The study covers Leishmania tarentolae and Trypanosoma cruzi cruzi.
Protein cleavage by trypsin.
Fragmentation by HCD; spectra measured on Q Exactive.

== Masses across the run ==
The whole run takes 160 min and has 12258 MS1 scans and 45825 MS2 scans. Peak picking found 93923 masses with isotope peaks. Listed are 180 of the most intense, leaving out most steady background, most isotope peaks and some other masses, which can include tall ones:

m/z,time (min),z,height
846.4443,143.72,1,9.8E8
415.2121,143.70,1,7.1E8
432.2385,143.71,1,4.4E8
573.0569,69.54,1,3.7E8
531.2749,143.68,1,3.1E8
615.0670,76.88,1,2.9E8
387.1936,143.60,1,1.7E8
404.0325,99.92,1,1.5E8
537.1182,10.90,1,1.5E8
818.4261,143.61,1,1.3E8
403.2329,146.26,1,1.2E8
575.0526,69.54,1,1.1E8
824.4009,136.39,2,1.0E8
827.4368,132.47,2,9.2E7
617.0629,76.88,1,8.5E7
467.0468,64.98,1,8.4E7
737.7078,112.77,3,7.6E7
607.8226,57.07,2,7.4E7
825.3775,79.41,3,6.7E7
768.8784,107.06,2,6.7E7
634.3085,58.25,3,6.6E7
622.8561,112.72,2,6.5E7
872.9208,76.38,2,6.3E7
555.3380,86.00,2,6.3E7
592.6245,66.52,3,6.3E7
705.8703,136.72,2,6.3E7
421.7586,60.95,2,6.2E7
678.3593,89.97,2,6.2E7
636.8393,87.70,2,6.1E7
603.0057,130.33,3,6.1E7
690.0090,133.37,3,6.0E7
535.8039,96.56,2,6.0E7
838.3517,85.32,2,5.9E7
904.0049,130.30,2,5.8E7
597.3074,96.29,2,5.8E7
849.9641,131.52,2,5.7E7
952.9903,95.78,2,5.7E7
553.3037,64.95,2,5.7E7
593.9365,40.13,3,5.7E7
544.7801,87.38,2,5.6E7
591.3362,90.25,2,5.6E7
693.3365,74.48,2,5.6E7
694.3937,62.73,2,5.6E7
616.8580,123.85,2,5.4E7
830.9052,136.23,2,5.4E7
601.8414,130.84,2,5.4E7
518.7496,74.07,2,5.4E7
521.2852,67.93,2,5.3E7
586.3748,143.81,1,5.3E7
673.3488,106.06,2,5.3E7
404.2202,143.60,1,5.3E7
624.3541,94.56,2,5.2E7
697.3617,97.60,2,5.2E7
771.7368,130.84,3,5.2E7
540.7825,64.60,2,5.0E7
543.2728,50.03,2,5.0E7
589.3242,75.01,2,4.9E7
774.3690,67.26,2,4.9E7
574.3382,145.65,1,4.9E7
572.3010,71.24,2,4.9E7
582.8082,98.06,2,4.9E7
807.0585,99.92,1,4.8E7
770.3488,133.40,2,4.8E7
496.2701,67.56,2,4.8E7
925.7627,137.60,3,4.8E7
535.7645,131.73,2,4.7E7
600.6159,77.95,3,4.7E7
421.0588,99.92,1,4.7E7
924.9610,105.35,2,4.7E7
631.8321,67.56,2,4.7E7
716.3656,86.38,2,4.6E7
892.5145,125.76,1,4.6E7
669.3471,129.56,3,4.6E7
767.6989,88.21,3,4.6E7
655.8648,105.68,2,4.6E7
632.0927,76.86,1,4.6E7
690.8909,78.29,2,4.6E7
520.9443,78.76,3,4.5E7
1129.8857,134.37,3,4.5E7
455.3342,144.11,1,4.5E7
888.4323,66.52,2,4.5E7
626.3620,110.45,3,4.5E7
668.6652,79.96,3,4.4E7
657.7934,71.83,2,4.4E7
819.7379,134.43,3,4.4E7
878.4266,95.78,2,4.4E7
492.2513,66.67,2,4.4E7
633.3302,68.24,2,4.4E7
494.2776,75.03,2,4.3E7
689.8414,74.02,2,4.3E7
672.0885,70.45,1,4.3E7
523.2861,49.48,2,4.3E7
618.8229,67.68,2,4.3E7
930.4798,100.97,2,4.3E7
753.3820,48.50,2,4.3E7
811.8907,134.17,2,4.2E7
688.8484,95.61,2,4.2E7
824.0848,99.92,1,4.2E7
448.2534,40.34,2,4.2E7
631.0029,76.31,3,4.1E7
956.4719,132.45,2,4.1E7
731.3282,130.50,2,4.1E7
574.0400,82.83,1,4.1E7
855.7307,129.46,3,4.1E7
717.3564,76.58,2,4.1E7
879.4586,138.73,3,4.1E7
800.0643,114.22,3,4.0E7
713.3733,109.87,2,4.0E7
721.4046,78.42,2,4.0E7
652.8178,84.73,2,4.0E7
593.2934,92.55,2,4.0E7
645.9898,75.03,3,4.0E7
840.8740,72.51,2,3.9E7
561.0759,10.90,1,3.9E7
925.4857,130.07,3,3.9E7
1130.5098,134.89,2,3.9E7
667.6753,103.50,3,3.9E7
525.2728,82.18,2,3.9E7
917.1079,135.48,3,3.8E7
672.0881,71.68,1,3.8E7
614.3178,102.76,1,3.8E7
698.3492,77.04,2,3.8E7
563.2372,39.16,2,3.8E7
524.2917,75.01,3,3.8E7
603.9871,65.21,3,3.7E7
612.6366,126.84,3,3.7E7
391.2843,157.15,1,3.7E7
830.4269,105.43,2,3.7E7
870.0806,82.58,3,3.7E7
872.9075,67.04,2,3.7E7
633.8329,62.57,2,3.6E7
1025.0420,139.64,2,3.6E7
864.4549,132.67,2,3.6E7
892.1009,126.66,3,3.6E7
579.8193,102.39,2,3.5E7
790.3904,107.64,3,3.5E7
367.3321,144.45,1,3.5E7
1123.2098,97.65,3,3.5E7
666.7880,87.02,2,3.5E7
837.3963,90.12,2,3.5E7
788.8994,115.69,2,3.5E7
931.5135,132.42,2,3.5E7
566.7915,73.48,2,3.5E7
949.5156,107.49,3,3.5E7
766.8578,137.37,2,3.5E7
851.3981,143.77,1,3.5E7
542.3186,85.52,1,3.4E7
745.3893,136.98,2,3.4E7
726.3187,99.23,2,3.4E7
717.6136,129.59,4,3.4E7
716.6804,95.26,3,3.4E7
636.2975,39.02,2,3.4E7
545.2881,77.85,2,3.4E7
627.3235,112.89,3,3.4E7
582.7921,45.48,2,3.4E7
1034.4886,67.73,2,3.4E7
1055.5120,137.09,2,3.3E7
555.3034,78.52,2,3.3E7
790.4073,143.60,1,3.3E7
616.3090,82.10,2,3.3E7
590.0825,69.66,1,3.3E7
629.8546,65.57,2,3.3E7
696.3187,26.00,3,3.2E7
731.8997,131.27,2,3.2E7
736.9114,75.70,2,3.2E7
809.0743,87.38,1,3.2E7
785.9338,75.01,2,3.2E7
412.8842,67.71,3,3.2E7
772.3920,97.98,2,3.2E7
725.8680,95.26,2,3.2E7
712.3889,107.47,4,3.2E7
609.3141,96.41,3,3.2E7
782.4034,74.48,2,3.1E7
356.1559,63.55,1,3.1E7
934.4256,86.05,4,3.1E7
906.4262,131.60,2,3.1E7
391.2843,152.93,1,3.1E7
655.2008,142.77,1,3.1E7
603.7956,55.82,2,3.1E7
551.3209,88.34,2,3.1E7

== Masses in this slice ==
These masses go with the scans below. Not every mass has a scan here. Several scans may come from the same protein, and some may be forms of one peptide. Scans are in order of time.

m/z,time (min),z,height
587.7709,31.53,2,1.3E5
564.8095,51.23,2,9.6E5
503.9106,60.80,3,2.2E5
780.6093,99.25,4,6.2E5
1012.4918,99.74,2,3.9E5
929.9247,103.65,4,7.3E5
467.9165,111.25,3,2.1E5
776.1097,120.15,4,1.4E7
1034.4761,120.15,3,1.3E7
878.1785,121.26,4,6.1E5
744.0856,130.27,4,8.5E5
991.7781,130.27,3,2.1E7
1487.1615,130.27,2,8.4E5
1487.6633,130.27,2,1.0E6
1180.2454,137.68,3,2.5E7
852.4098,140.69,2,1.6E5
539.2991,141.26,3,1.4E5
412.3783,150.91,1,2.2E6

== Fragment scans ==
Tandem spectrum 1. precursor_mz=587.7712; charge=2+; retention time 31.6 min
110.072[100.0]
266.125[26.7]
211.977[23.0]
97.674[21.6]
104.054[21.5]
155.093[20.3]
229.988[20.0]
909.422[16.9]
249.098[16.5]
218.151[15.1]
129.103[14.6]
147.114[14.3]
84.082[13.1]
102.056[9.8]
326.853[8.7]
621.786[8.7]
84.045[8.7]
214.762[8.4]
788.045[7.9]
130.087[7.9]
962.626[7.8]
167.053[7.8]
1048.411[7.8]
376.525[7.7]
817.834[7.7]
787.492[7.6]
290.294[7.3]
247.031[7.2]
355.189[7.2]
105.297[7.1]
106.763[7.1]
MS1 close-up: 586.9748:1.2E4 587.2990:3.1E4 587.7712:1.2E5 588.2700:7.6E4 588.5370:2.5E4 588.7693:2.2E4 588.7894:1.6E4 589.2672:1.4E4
Sequence: HQAASAMMEAK, good, 90%
From: Uncharacterized protein (LtaPh_2506200, A0A640KHE9)
Assignments: 84.05 (imm E-H2O) | 84.08 (imm K-NH3) | 102.06 (imm E) | 104.05 (imm M) | 110.07 (imm H) | 129.10 (y1-H2O) | 130.09 (y1-NH3) | 147.11 (y1) | 218.15 (y2) | 249.10 (b2-NH3) | 266.13 (b2) | 909.42 (y9)

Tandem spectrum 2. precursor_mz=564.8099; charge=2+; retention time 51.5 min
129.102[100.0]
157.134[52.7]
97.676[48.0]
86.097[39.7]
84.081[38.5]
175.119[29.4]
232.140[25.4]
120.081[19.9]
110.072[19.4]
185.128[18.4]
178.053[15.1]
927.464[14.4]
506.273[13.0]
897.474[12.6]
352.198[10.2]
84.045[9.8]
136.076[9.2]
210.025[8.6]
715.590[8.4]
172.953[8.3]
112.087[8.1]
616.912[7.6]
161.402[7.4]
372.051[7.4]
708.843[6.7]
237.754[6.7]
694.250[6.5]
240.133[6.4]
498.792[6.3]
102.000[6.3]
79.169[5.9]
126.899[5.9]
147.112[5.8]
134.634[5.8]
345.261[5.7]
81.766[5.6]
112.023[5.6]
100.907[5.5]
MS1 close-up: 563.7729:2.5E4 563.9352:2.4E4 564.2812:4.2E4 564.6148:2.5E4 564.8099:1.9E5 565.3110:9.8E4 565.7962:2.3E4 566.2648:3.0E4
Sequence: unknown

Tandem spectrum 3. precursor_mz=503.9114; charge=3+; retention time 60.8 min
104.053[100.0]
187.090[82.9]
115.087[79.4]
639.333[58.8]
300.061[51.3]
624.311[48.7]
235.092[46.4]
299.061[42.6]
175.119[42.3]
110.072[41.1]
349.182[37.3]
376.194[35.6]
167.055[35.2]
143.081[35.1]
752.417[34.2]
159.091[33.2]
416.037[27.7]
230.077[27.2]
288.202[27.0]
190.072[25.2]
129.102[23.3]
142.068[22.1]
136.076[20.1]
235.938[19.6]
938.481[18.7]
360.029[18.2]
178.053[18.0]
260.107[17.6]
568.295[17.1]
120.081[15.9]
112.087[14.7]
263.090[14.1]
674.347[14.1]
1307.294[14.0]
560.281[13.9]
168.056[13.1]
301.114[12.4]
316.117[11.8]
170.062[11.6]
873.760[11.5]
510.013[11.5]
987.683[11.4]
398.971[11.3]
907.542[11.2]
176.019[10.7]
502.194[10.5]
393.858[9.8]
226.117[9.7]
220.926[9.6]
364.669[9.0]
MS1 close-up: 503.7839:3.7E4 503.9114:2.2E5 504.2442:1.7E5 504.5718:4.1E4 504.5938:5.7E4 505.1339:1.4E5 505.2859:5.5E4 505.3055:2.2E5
Sequence: AANDAEWIAHQQR, firm, 99%
From: Uncharacterized protein (LtaPh_2506200, A0A640KHE9)
Assignments: 110.07 (imm H) | 112.09 (imm R-NH3) | 115.09 (a2) | 143.08 (b2) | 159.09 (imm W) | 175.12 (y1) | 301.11 (int. AND) | 316.12 (int. DAE) | 502.19 (int. DAEW) | 568.30 (y4) | 639.33 (y5) | 752.42 (y6)

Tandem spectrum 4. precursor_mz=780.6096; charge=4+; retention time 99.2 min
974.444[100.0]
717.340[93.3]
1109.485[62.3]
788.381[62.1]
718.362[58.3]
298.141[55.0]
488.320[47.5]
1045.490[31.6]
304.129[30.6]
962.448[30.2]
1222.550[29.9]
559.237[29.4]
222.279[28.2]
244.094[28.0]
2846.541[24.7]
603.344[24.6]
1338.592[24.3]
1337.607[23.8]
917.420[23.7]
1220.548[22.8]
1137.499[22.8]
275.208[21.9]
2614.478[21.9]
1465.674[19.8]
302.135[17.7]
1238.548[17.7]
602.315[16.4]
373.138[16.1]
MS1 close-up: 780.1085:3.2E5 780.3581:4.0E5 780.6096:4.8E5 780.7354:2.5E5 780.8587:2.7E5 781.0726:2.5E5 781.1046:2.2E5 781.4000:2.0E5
Sequence: KATETADAEGYTVDSLQDIM(ox)EDDDGGVKK isolated at M+2, firm, 99%
From: Uncharacterized protein (LtaPh_2706400, A0A640KK59)
Assignments: 244.09 (int. QD) | 275.21 (y2) | 302.14 (int. ATE) | 373.14 (int. DAEG) | 488.32 (y5) | 602.32 (b6) | 603.34 (y6) | 717.34 (b7) | 718.36 (y7) | 788.38 (b8) | 917.42 (b9) | 962.45 (y9) | 974.44 (b10) | 1109.49 (y10) | 1137.50 (b11) | 1220.55 (b12-H2O) | 1222.55 (y11) | 1238.55 (b12) | 1337.61 (b13) | 1465.67 (y13)

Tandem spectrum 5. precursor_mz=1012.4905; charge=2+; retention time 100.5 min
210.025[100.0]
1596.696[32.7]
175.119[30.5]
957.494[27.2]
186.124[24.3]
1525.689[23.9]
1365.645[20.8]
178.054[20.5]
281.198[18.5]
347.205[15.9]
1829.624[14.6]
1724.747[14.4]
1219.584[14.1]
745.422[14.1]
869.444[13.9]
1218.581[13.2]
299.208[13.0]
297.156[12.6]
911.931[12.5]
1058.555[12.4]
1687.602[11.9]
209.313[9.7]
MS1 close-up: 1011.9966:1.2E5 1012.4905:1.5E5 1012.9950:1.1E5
Sequence: unidentified

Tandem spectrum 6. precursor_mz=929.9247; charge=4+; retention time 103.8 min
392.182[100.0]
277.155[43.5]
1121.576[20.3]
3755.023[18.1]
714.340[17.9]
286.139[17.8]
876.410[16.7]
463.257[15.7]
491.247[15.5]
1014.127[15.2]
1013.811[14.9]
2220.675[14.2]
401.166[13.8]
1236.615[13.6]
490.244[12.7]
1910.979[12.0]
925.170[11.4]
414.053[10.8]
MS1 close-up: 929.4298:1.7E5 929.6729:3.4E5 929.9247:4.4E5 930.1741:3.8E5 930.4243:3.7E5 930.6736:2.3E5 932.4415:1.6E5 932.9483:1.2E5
Sequence: no reliable match

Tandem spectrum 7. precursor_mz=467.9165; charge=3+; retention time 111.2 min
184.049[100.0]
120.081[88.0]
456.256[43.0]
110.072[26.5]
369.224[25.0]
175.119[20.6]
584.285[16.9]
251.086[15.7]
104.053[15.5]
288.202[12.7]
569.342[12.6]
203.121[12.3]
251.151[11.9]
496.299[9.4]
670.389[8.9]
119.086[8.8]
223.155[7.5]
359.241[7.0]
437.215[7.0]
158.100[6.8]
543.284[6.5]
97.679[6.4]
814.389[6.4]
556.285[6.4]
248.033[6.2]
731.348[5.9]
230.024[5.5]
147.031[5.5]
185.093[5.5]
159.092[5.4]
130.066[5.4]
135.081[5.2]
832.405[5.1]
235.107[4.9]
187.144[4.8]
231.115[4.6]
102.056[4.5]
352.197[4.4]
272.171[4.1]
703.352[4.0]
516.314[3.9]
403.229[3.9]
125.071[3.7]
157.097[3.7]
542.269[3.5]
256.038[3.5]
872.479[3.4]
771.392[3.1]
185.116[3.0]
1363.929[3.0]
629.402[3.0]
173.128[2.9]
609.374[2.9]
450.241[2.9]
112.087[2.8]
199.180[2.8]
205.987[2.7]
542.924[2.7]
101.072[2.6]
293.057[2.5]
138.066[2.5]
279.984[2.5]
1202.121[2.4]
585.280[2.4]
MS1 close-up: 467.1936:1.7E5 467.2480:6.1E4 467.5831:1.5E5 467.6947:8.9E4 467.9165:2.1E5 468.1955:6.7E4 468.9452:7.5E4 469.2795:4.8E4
Sequence: HLGEFFTLSPPR isolated at M+1, good, 90%
From: SAM-dependent MTase RsmB/NOP-type domain-containing protein (LtaPh_1712800, A0A640KE08)
Assignments: 102.06 (imm E) | 110.07 (imm H) | 112.09 (imm R-NH3) | 120.08 (imm F) | 157.10 (int. SP-CO) | 175.12 (y1) | 185.09 (int. SP) | 185.12 (y3²⁺) | 223.16 (a2) | 251.15 (b2) | 272.17 (y2) | 352.20 (y3-NH3) | 369.22 (y3) | 437.22 (b4) | 456.26 (y4) | 556.29 (b10-H2O²⁺) | 569.34 (y5) | 584.29 (b5) | 670.39 (y6) | 731.35 (b6) | 814.39 (b7-H2O) | 832.41 (b7)

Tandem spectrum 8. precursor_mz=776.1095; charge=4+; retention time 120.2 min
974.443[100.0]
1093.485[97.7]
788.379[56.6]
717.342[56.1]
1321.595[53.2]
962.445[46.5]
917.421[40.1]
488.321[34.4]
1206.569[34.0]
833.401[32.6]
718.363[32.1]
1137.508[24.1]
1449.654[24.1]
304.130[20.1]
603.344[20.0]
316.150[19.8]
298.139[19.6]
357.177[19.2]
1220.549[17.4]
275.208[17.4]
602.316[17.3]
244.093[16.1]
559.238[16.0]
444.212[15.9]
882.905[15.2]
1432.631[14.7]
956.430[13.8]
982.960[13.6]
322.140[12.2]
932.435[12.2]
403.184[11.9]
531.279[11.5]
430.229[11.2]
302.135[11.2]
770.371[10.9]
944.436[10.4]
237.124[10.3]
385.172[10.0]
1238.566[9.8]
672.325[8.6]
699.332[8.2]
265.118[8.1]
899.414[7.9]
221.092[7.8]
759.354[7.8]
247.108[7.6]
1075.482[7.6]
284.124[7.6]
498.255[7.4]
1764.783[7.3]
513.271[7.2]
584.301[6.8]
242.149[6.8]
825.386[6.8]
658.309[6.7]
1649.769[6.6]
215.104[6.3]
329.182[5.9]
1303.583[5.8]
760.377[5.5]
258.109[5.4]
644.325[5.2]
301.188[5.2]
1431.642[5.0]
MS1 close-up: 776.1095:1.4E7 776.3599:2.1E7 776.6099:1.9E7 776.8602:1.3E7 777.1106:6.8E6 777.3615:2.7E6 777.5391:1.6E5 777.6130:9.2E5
Sequence: KATETADAEGYTVDSLQDIMEDDDGGVKK, firm, 99%
From: Uncharacterized protein (LtaPh_2706400, A0A640KK59)
Assignments: 215.10 (int. VD) | 221.09 (int. GY) | 237.12 (int. YT-CO) | 242.15 (int. LQ) | 244.09 (int. QD) | 247.11 (int. YT-H2O) | 258.11 (int. ADA) | 265.12 (int. YT) | 275.21 (y2) | 284.12 (int. ATE-H2O) | 298.14 (int. TVD-H2O) | 301.19 (b3) | 302.14 (int. ATE) | 304.13 (int. GYT-H2O) | 316.15 (int. TVD) | 322.14 (int. GYT) | 329.18 (int. SLQ) | 357.18 (int. LQD) | 403.18 (int. ATET) | 430.23 (b4) | 444.21 (int. DSLQ) | 488.32 (y5) | 513.27 (b5-H2O) | 531.28 (b5) | 584.30 (b6-H2O) | 602.32 (b6) | 603.34 (y6) | 699.33 (b7-H2O) | 717.34 (b7) | 770.37 (b8-H2O) | 788.38 (b8) | 825.39 (y15²⁺) | 833.40 (y8) | 882.91 (y16²⁺) | 899.41 (b9-H2O) | 917.42 (b9) | 932.44 (y17²⁺) | 944.44 (y9-H2O) | 956.43 (b10-H2O) | 962.45 (y9) | 974.44 (b10) | 982.96 (y18²⁺) | 1075.48 (y10-H2O) | 1093.49 (y10) | 1137.51 (b11) | 1206.57 (y11) | 1220.55 (b12-H2O) | 1303.58 (y12-H2O) | 1321.60 (y12) | 1431.64 (y13-H2O) | 1432.63 (y13-NH3) | 1449.65 (y13) | 1649.77 (y15) | 1764.78 (y16)

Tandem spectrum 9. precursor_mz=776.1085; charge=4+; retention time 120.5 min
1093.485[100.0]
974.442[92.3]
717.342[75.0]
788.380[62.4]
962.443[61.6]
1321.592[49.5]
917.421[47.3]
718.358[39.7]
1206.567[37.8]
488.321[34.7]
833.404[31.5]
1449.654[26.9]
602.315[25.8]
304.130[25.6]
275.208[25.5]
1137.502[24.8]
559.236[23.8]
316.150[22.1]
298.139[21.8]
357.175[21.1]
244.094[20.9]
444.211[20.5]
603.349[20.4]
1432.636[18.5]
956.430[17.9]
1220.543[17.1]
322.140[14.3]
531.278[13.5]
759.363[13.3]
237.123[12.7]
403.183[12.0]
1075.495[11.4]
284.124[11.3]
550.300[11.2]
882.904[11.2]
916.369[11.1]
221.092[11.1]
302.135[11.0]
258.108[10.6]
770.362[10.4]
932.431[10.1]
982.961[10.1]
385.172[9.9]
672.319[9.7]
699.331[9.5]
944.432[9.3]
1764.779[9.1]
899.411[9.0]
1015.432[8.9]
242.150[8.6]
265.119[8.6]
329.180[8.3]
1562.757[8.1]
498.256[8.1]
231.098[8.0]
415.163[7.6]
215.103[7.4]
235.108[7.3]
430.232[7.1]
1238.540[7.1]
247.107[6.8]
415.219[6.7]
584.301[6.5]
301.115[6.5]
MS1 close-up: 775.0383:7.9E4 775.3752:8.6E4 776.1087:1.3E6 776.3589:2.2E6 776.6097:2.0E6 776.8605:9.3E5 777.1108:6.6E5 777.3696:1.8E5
The same precursor as scan 8 and at about the same time. Recurring here: scan 8's y9, y10, y11, y12, y13, y16²⁺, y17²⁺ and y18²⁺.
Sequence: KATETADAEGYTVDSLQDIMEDDDGGVKK, firm, 99%
From: Uncharacterized protein (LtaPh_2706400, A0A640KK59)
Assignments: 215.10 (int. VD) | 221.09 (int. GY) | 231.10 (int. TE) | 237.12 (int. YT-CO) | 242.15 (int. LQ) | 244.09 (int. QD) | 247.11 (int. YT-H2O) | 258.11 (int. ADA) | 265.12 (int. YT) | 275.21 (y2) | 284.12 (int. ATE-H2O) | 298.14 (int. TVD-H2O) | 302.14 (int. ATE) | 304.13 (int. GYT-H2O) | 316.15 (int. TVD) | 322.14 (int. GYT) | 329.18 (int. SLQ) | 357.18 (int. LQD) | 403.18 (int. ATET) | 415.22 (int. VDSL) | 430.23 (b4) | 444.21 (int. DSLQ) | 488.32 (y5) | 531.28 (b5) | 584.30 (b6-H2O) | 602.32 (b6) | 603.35 (y6) | 699.33 (b7-H2O) | 717.34 (b7) | 770.36 (b8-H2O) | 788.38 (b8) | 833.40 (y8) | 882.90 (y16²⁺) | 899.41 (b9-H2O) | 917.42 (b9) | 932.43 (y17²⁺) | 944.43 (y9-H2O) | 956.43 (b10-H2O) | 962.44 (y9) | 974.44 (b10) | 982.96 (y18²⁺) | 1093.49 (y10) | 1137.50 (b11) | 1206.57 (y11) | 1220.54 (b12-H2O) | 1321.59 (y12) | 1432.64 (y13-NH3) | 1449.65 (y13)

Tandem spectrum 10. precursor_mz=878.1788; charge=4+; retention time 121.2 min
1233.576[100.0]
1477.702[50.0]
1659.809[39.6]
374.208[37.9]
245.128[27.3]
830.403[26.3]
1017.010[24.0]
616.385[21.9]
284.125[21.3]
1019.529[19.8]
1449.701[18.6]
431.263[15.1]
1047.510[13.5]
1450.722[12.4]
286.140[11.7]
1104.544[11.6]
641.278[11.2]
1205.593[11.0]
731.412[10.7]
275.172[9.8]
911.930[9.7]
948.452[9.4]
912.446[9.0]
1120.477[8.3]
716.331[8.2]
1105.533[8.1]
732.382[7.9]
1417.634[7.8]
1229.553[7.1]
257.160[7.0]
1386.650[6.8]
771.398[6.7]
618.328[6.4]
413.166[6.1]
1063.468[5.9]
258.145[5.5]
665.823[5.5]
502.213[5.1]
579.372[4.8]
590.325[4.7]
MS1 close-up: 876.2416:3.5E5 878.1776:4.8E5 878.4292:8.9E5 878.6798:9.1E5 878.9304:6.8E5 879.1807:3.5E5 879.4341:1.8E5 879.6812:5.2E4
Sequence: not identified

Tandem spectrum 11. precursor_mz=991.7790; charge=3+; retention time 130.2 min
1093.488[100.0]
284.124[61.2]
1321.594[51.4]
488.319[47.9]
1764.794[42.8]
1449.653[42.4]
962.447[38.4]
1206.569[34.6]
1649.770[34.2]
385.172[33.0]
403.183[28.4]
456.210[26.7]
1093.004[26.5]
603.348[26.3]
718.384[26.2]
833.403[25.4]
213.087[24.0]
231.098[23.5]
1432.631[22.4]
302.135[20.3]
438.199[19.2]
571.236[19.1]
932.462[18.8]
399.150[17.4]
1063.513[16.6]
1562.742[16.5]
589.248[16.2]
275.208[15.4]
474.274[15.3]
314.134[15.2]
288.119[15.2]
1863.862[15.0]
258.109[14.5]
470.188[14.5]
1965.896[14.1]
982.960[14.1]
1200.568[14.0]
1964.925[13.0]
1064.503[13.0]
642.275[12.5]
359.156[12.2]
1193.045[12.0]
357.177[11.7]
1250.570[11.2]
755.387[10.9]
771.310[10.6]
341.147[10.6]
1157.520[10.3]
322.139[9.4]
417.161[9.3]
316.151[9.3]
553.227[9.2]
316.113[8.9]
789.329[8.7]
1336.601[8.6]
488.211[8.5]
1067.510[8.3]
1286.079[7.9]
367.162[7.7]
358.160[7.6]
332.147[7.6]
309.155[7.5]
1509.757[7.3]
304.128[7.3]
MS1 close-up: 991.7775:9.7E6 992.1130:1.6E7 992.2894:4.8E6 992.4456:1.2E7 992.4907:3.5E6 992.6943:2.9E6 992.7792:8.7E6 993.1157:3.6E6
Relative to scan 9, this peptide measures about 128.09 Da lighter. Recurring here: scan 9's y6, y8, y9, y10, y11, y12, y13 and y18²⁺. Shifted by that mass: that scan's b4 to 302.14 (b3 here), b5 to 403.18 (b4 here), b7 to 589.25 (b6 here), b9 to 789.33 (b8 here).
Sequence: ATETADAEGYTVDSLQDIMEDDDGGVKK, firm, 99%
From: Uncharacterized protein (LtaPh_2706400, A0A640KK59)
Assignments: 213.09 (int. TE-H2O) | 231.10 (int. TE) | 258.11 (int. ADA) | 275.21 (y2) | 284.12 (b3-H2O) | 288.12 (int. TAD) | 302.14 (b3) | 304.13 (int. GYT-H2O) | 314.13 (int. TET-H2O) | 316.11 (int. DAE) | 316.15 (int. TVD) | 322.14 (int. GYT) | 332.15 (int. TET) | 357.18 (int. LQD) | 359.16 (int. TADA) | 385.17 (b4-H2O) | 403.18 (b4) | 417.16 (int. ETAD) | 456.21 (b5-H2O) | 488.32 (y5) | 571.24 (b6-H2O) | 589.25 (b6) | 603.35 (y6) | 642.28 (b7-H2O) | 718.38 (y7) | 771.31 (b8-H2O) | 789.33 (b8) | 833.40 (y8) | 962.45 (y9) | 982.96 (y18²⁺) | 1064.50 (y19²⁺) | 1093.00 (y20²⁺) | 1093.49 (y10) | 1157.52 (y21²⁺) | 1193.05 (y22²⁺) | 1206.57 (y11) | 1250.57 (y23²⁺) | 1286.08 (y24²⁺) | 1321.59 (y12) | 1336.60 (y25²⁺) | 1432.63 (y13-NH3) | 1449.65 (y13) | 1562.74 (y14) | 1649.77 (y15) | 1764.79 (y16) | 1863.86 (y17) | 1964.93 (y18)

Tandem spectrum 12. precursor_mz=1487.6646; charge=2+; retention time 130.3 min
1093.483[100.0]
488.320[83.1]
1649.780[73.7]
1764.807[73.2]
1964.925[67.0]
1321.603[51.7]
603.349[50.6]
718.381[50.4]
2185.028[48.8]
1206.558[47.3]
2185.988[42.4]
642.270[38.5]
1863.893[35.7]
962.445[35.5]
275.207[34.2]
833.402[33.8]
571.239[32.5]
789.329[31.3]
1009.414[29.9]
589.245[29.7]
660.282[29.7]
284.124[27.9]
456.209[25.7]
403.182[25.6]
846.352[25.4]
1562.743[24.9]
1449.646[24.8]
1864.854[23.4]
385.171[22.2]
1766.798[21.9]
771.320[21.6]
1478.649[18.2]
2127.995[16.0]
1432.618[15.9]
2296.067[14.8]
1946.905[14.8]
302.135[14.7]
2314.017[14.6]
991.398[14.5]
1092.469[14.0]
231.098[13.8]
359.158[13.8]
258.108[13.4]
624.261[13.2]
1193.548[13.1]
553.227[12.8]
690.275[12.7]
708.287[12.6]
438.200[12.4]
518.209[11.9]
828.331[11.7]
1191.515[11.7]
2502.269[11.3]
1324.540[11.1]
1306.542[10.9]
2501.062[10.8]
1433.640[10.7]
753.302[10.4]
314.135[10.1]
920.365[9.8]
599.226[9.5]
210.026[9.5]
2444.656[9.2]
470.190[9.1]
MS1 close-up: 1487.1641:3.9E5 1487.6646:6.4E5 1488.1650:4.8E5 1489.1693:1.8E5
Sequence: ATETADAEGYTVDSLQDIMEDDDGGVKK isolated at M+1, firm, 99%
From: Uncharacterized protein (LtaPh_2706400, A0A640KK59)
Assignments: 231.10 (int. TE) | 258.11 (int. ADA) | 275.21 (y2) | 284.12 (b3-H2O) | 302.14 (b3) | 359.16 (int. TADA) | 385.17 (b4-H2O) | 403.18 (b4) | 456.21 (b5-H2O) | 488.32 (y5) | 571.24 (b6-H2O) | 589.25 (b6) | 603.35 (y6) | 642.27 (b7-H2O) | 660.28 (b7) | 718.38 (y7) | 771.32 (b8-H2O) | 789.33 (b8) | 828.33 (b9-H2O) | 833.40 (y8) | 846.35 (b9) | 962.45 (y9) | 991.40 (b10-H2O) | 1009.41 (b10) | 1092.47 (b11-H2O) | 1093.48 (y10) | 1191.52 (b12-H2O) | 1206.56 (y11) | 1306.54 (b13-H2O) | 1321.60 (y12) | 1324.54 (b13) | 1432.62 (y13-NH3) | 1449.65 (y13) | 1478.65 (precursor-NH3²⁺) | 1562.74 (y14) | 1649.78 (y15) | 1764.81 (y16) | 1863.89 (y17) | 1946.91 (y18-H2O) | 1964.93 (y18) | 2128.00 (y19) | 2185.03 (y20) | 2296.07 (y21-H2O) | 2314.02 (y21)

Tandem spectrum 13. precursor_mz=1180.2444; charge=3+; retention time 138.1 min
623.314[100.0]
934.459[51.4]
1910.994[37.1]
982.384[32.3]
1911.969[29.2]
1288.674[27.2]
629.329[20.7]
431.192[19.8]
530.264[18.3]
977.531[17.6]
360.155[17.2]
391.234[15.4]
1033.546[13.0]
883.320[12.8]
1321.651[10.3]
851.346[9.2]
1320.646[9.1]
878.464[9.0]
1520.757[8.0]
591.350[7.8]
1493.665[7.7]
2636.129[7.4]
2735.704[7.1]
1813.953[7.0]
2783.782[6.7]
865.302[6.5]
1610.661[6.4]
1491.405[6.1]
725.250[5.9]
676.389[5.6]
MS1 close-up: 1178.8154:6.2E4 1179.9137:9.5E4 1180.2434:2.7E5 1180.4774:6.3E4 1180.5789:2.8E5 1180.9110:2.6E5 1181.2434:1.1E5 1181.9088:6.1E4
Sequence: no confident match

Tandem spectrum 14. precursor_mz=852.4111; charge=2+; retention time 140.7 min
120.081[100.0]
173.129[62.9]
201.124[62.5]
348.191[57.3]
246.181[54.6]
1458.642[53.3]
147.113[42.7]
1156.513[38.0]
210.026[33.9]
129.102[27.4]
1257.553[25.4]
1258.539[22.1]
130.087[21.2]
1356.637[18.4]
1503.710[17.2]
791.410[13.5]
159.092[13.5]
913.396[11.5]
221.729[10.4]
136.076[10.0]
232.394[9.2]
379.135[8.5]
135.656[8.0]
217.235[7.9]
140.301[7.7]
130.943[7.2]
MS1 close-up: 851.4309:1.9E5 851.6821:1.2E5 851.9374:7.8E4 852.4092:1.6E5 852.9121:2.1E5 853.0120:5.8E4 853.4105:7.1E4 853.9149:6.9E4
Sequence: SLFVTPMDMWLDVK, carrying a sodium ion in place of a proton (+21.982 Da) at an undetermined site, good, 90%
From: Uncharacterized protein (LtaPh_2706400, A0A640KK59)
Assignments: 120.08 (imm F) | 129.10 (y1-H2O) | 130.09 (y1-NH3) | 147.11 (y1) | 159.09 (imm W) | 173.13 (a2) | 201.12 (b2) | 246.18 (y2) | 348.19 (b3) | 791.41 (y6) | 1156.51 (y9) | 1257.55 (y10) | 1356.64 (y11) | 1458.64 (b12) | 1503.71 (y12)

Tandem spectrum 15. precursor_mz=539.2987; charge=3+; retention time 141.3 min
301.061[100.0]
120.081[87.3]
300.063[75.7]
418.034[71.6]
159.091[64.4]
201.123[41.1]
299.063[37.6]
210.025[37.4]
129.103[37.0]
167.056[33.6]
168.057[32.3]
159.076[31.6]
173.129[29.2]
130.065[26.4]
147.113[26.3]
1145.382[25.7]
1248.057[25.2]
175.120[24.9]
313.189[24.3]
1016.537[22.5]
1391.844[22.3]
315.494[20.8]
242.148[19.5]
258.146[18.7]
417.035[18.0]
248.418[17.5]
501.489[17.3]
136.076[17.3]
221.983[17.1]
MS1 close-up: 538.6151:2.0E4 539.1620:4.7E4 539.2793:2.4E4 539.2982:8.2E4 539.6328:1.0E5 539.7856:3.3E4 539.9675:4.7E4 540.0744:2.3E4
Sequence: unknown

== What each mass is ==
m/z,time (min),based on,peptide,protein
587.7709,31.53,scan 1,HQAASAMMEAK,Uncharacterized protein (A0A640KHE9)
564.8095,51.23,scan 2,unassigned,-
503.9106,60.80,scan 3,AANDAEWIAHQQR,Uncharacterized protein (A0A640KHE9)
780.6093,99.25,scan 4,KATETADAEGYTVDSLQDIM(ox)EDDDGGVKK isolated at M+2,Uncharacterized protein (A0A640KK59)
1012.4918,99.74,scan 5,unassigned,-
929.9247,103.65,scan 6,unassigned,-
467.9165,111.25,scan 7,HLGEFFTLSPPR isolated at M+1,SAM-dependent MTase RsmB/NOP-type domain-containing protein (A0A640KE08)
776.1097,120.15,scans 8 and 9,KATETADAEGYTVDSLQDIMEDDDGGVKK,Uncharacterized protein (A0A640KK59)
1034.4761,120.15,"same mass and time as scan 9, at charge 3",KATETADAEGYTVDSLQDIMEDDDGGVKK,Uncharacterized protein (A0A640KK59)
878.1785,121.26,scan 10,unassigned,-
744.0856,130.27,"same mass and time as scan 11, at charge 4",ATETADAEGYTVDSLQDIMEDDDGGVKK,Uncharacterized protein (A0A640KK59)
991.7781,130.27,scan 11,ATETADAEGYTVDSLQDIMEDDDGGVKK,Uncharacterized protein (A0A640KK59)
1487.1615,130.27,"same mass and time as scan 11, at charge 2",ATETADAEGYTVDSLQDIMEDDDGGVKK,Uncharacterized protein (A0A640KK59)
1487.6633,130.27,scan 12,ATETADAEGYTVDSLQDIMEDDDGGVKK isolated at M+1,Uncharacterized protein (A0A640KK59)
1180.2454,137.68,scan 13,unassigned,-
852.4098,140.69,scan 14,SLFVTPMDMWLDVK + a sodium ion in place of a proton (+21.982 Da) (site open),Uncharacterized protein (A0A640KK59)
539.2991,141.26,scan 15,unassigned,-
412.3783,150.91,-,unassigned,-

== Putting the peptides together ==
- Scans 1 and 3: 2 peptides of Uncharacterized protein (LtaPh_2506200, A0A640KHE9). These scans cover residues 87-99 and 108-118 of its 147 residues.
- Scans 4, 8, 9, 11, 12 and 14: 3 peptides of Uncharacterized protein (LtaPh_2706400, A0A640KK59). These scans cover residues 844-857 and 863-891 of its 891 residues.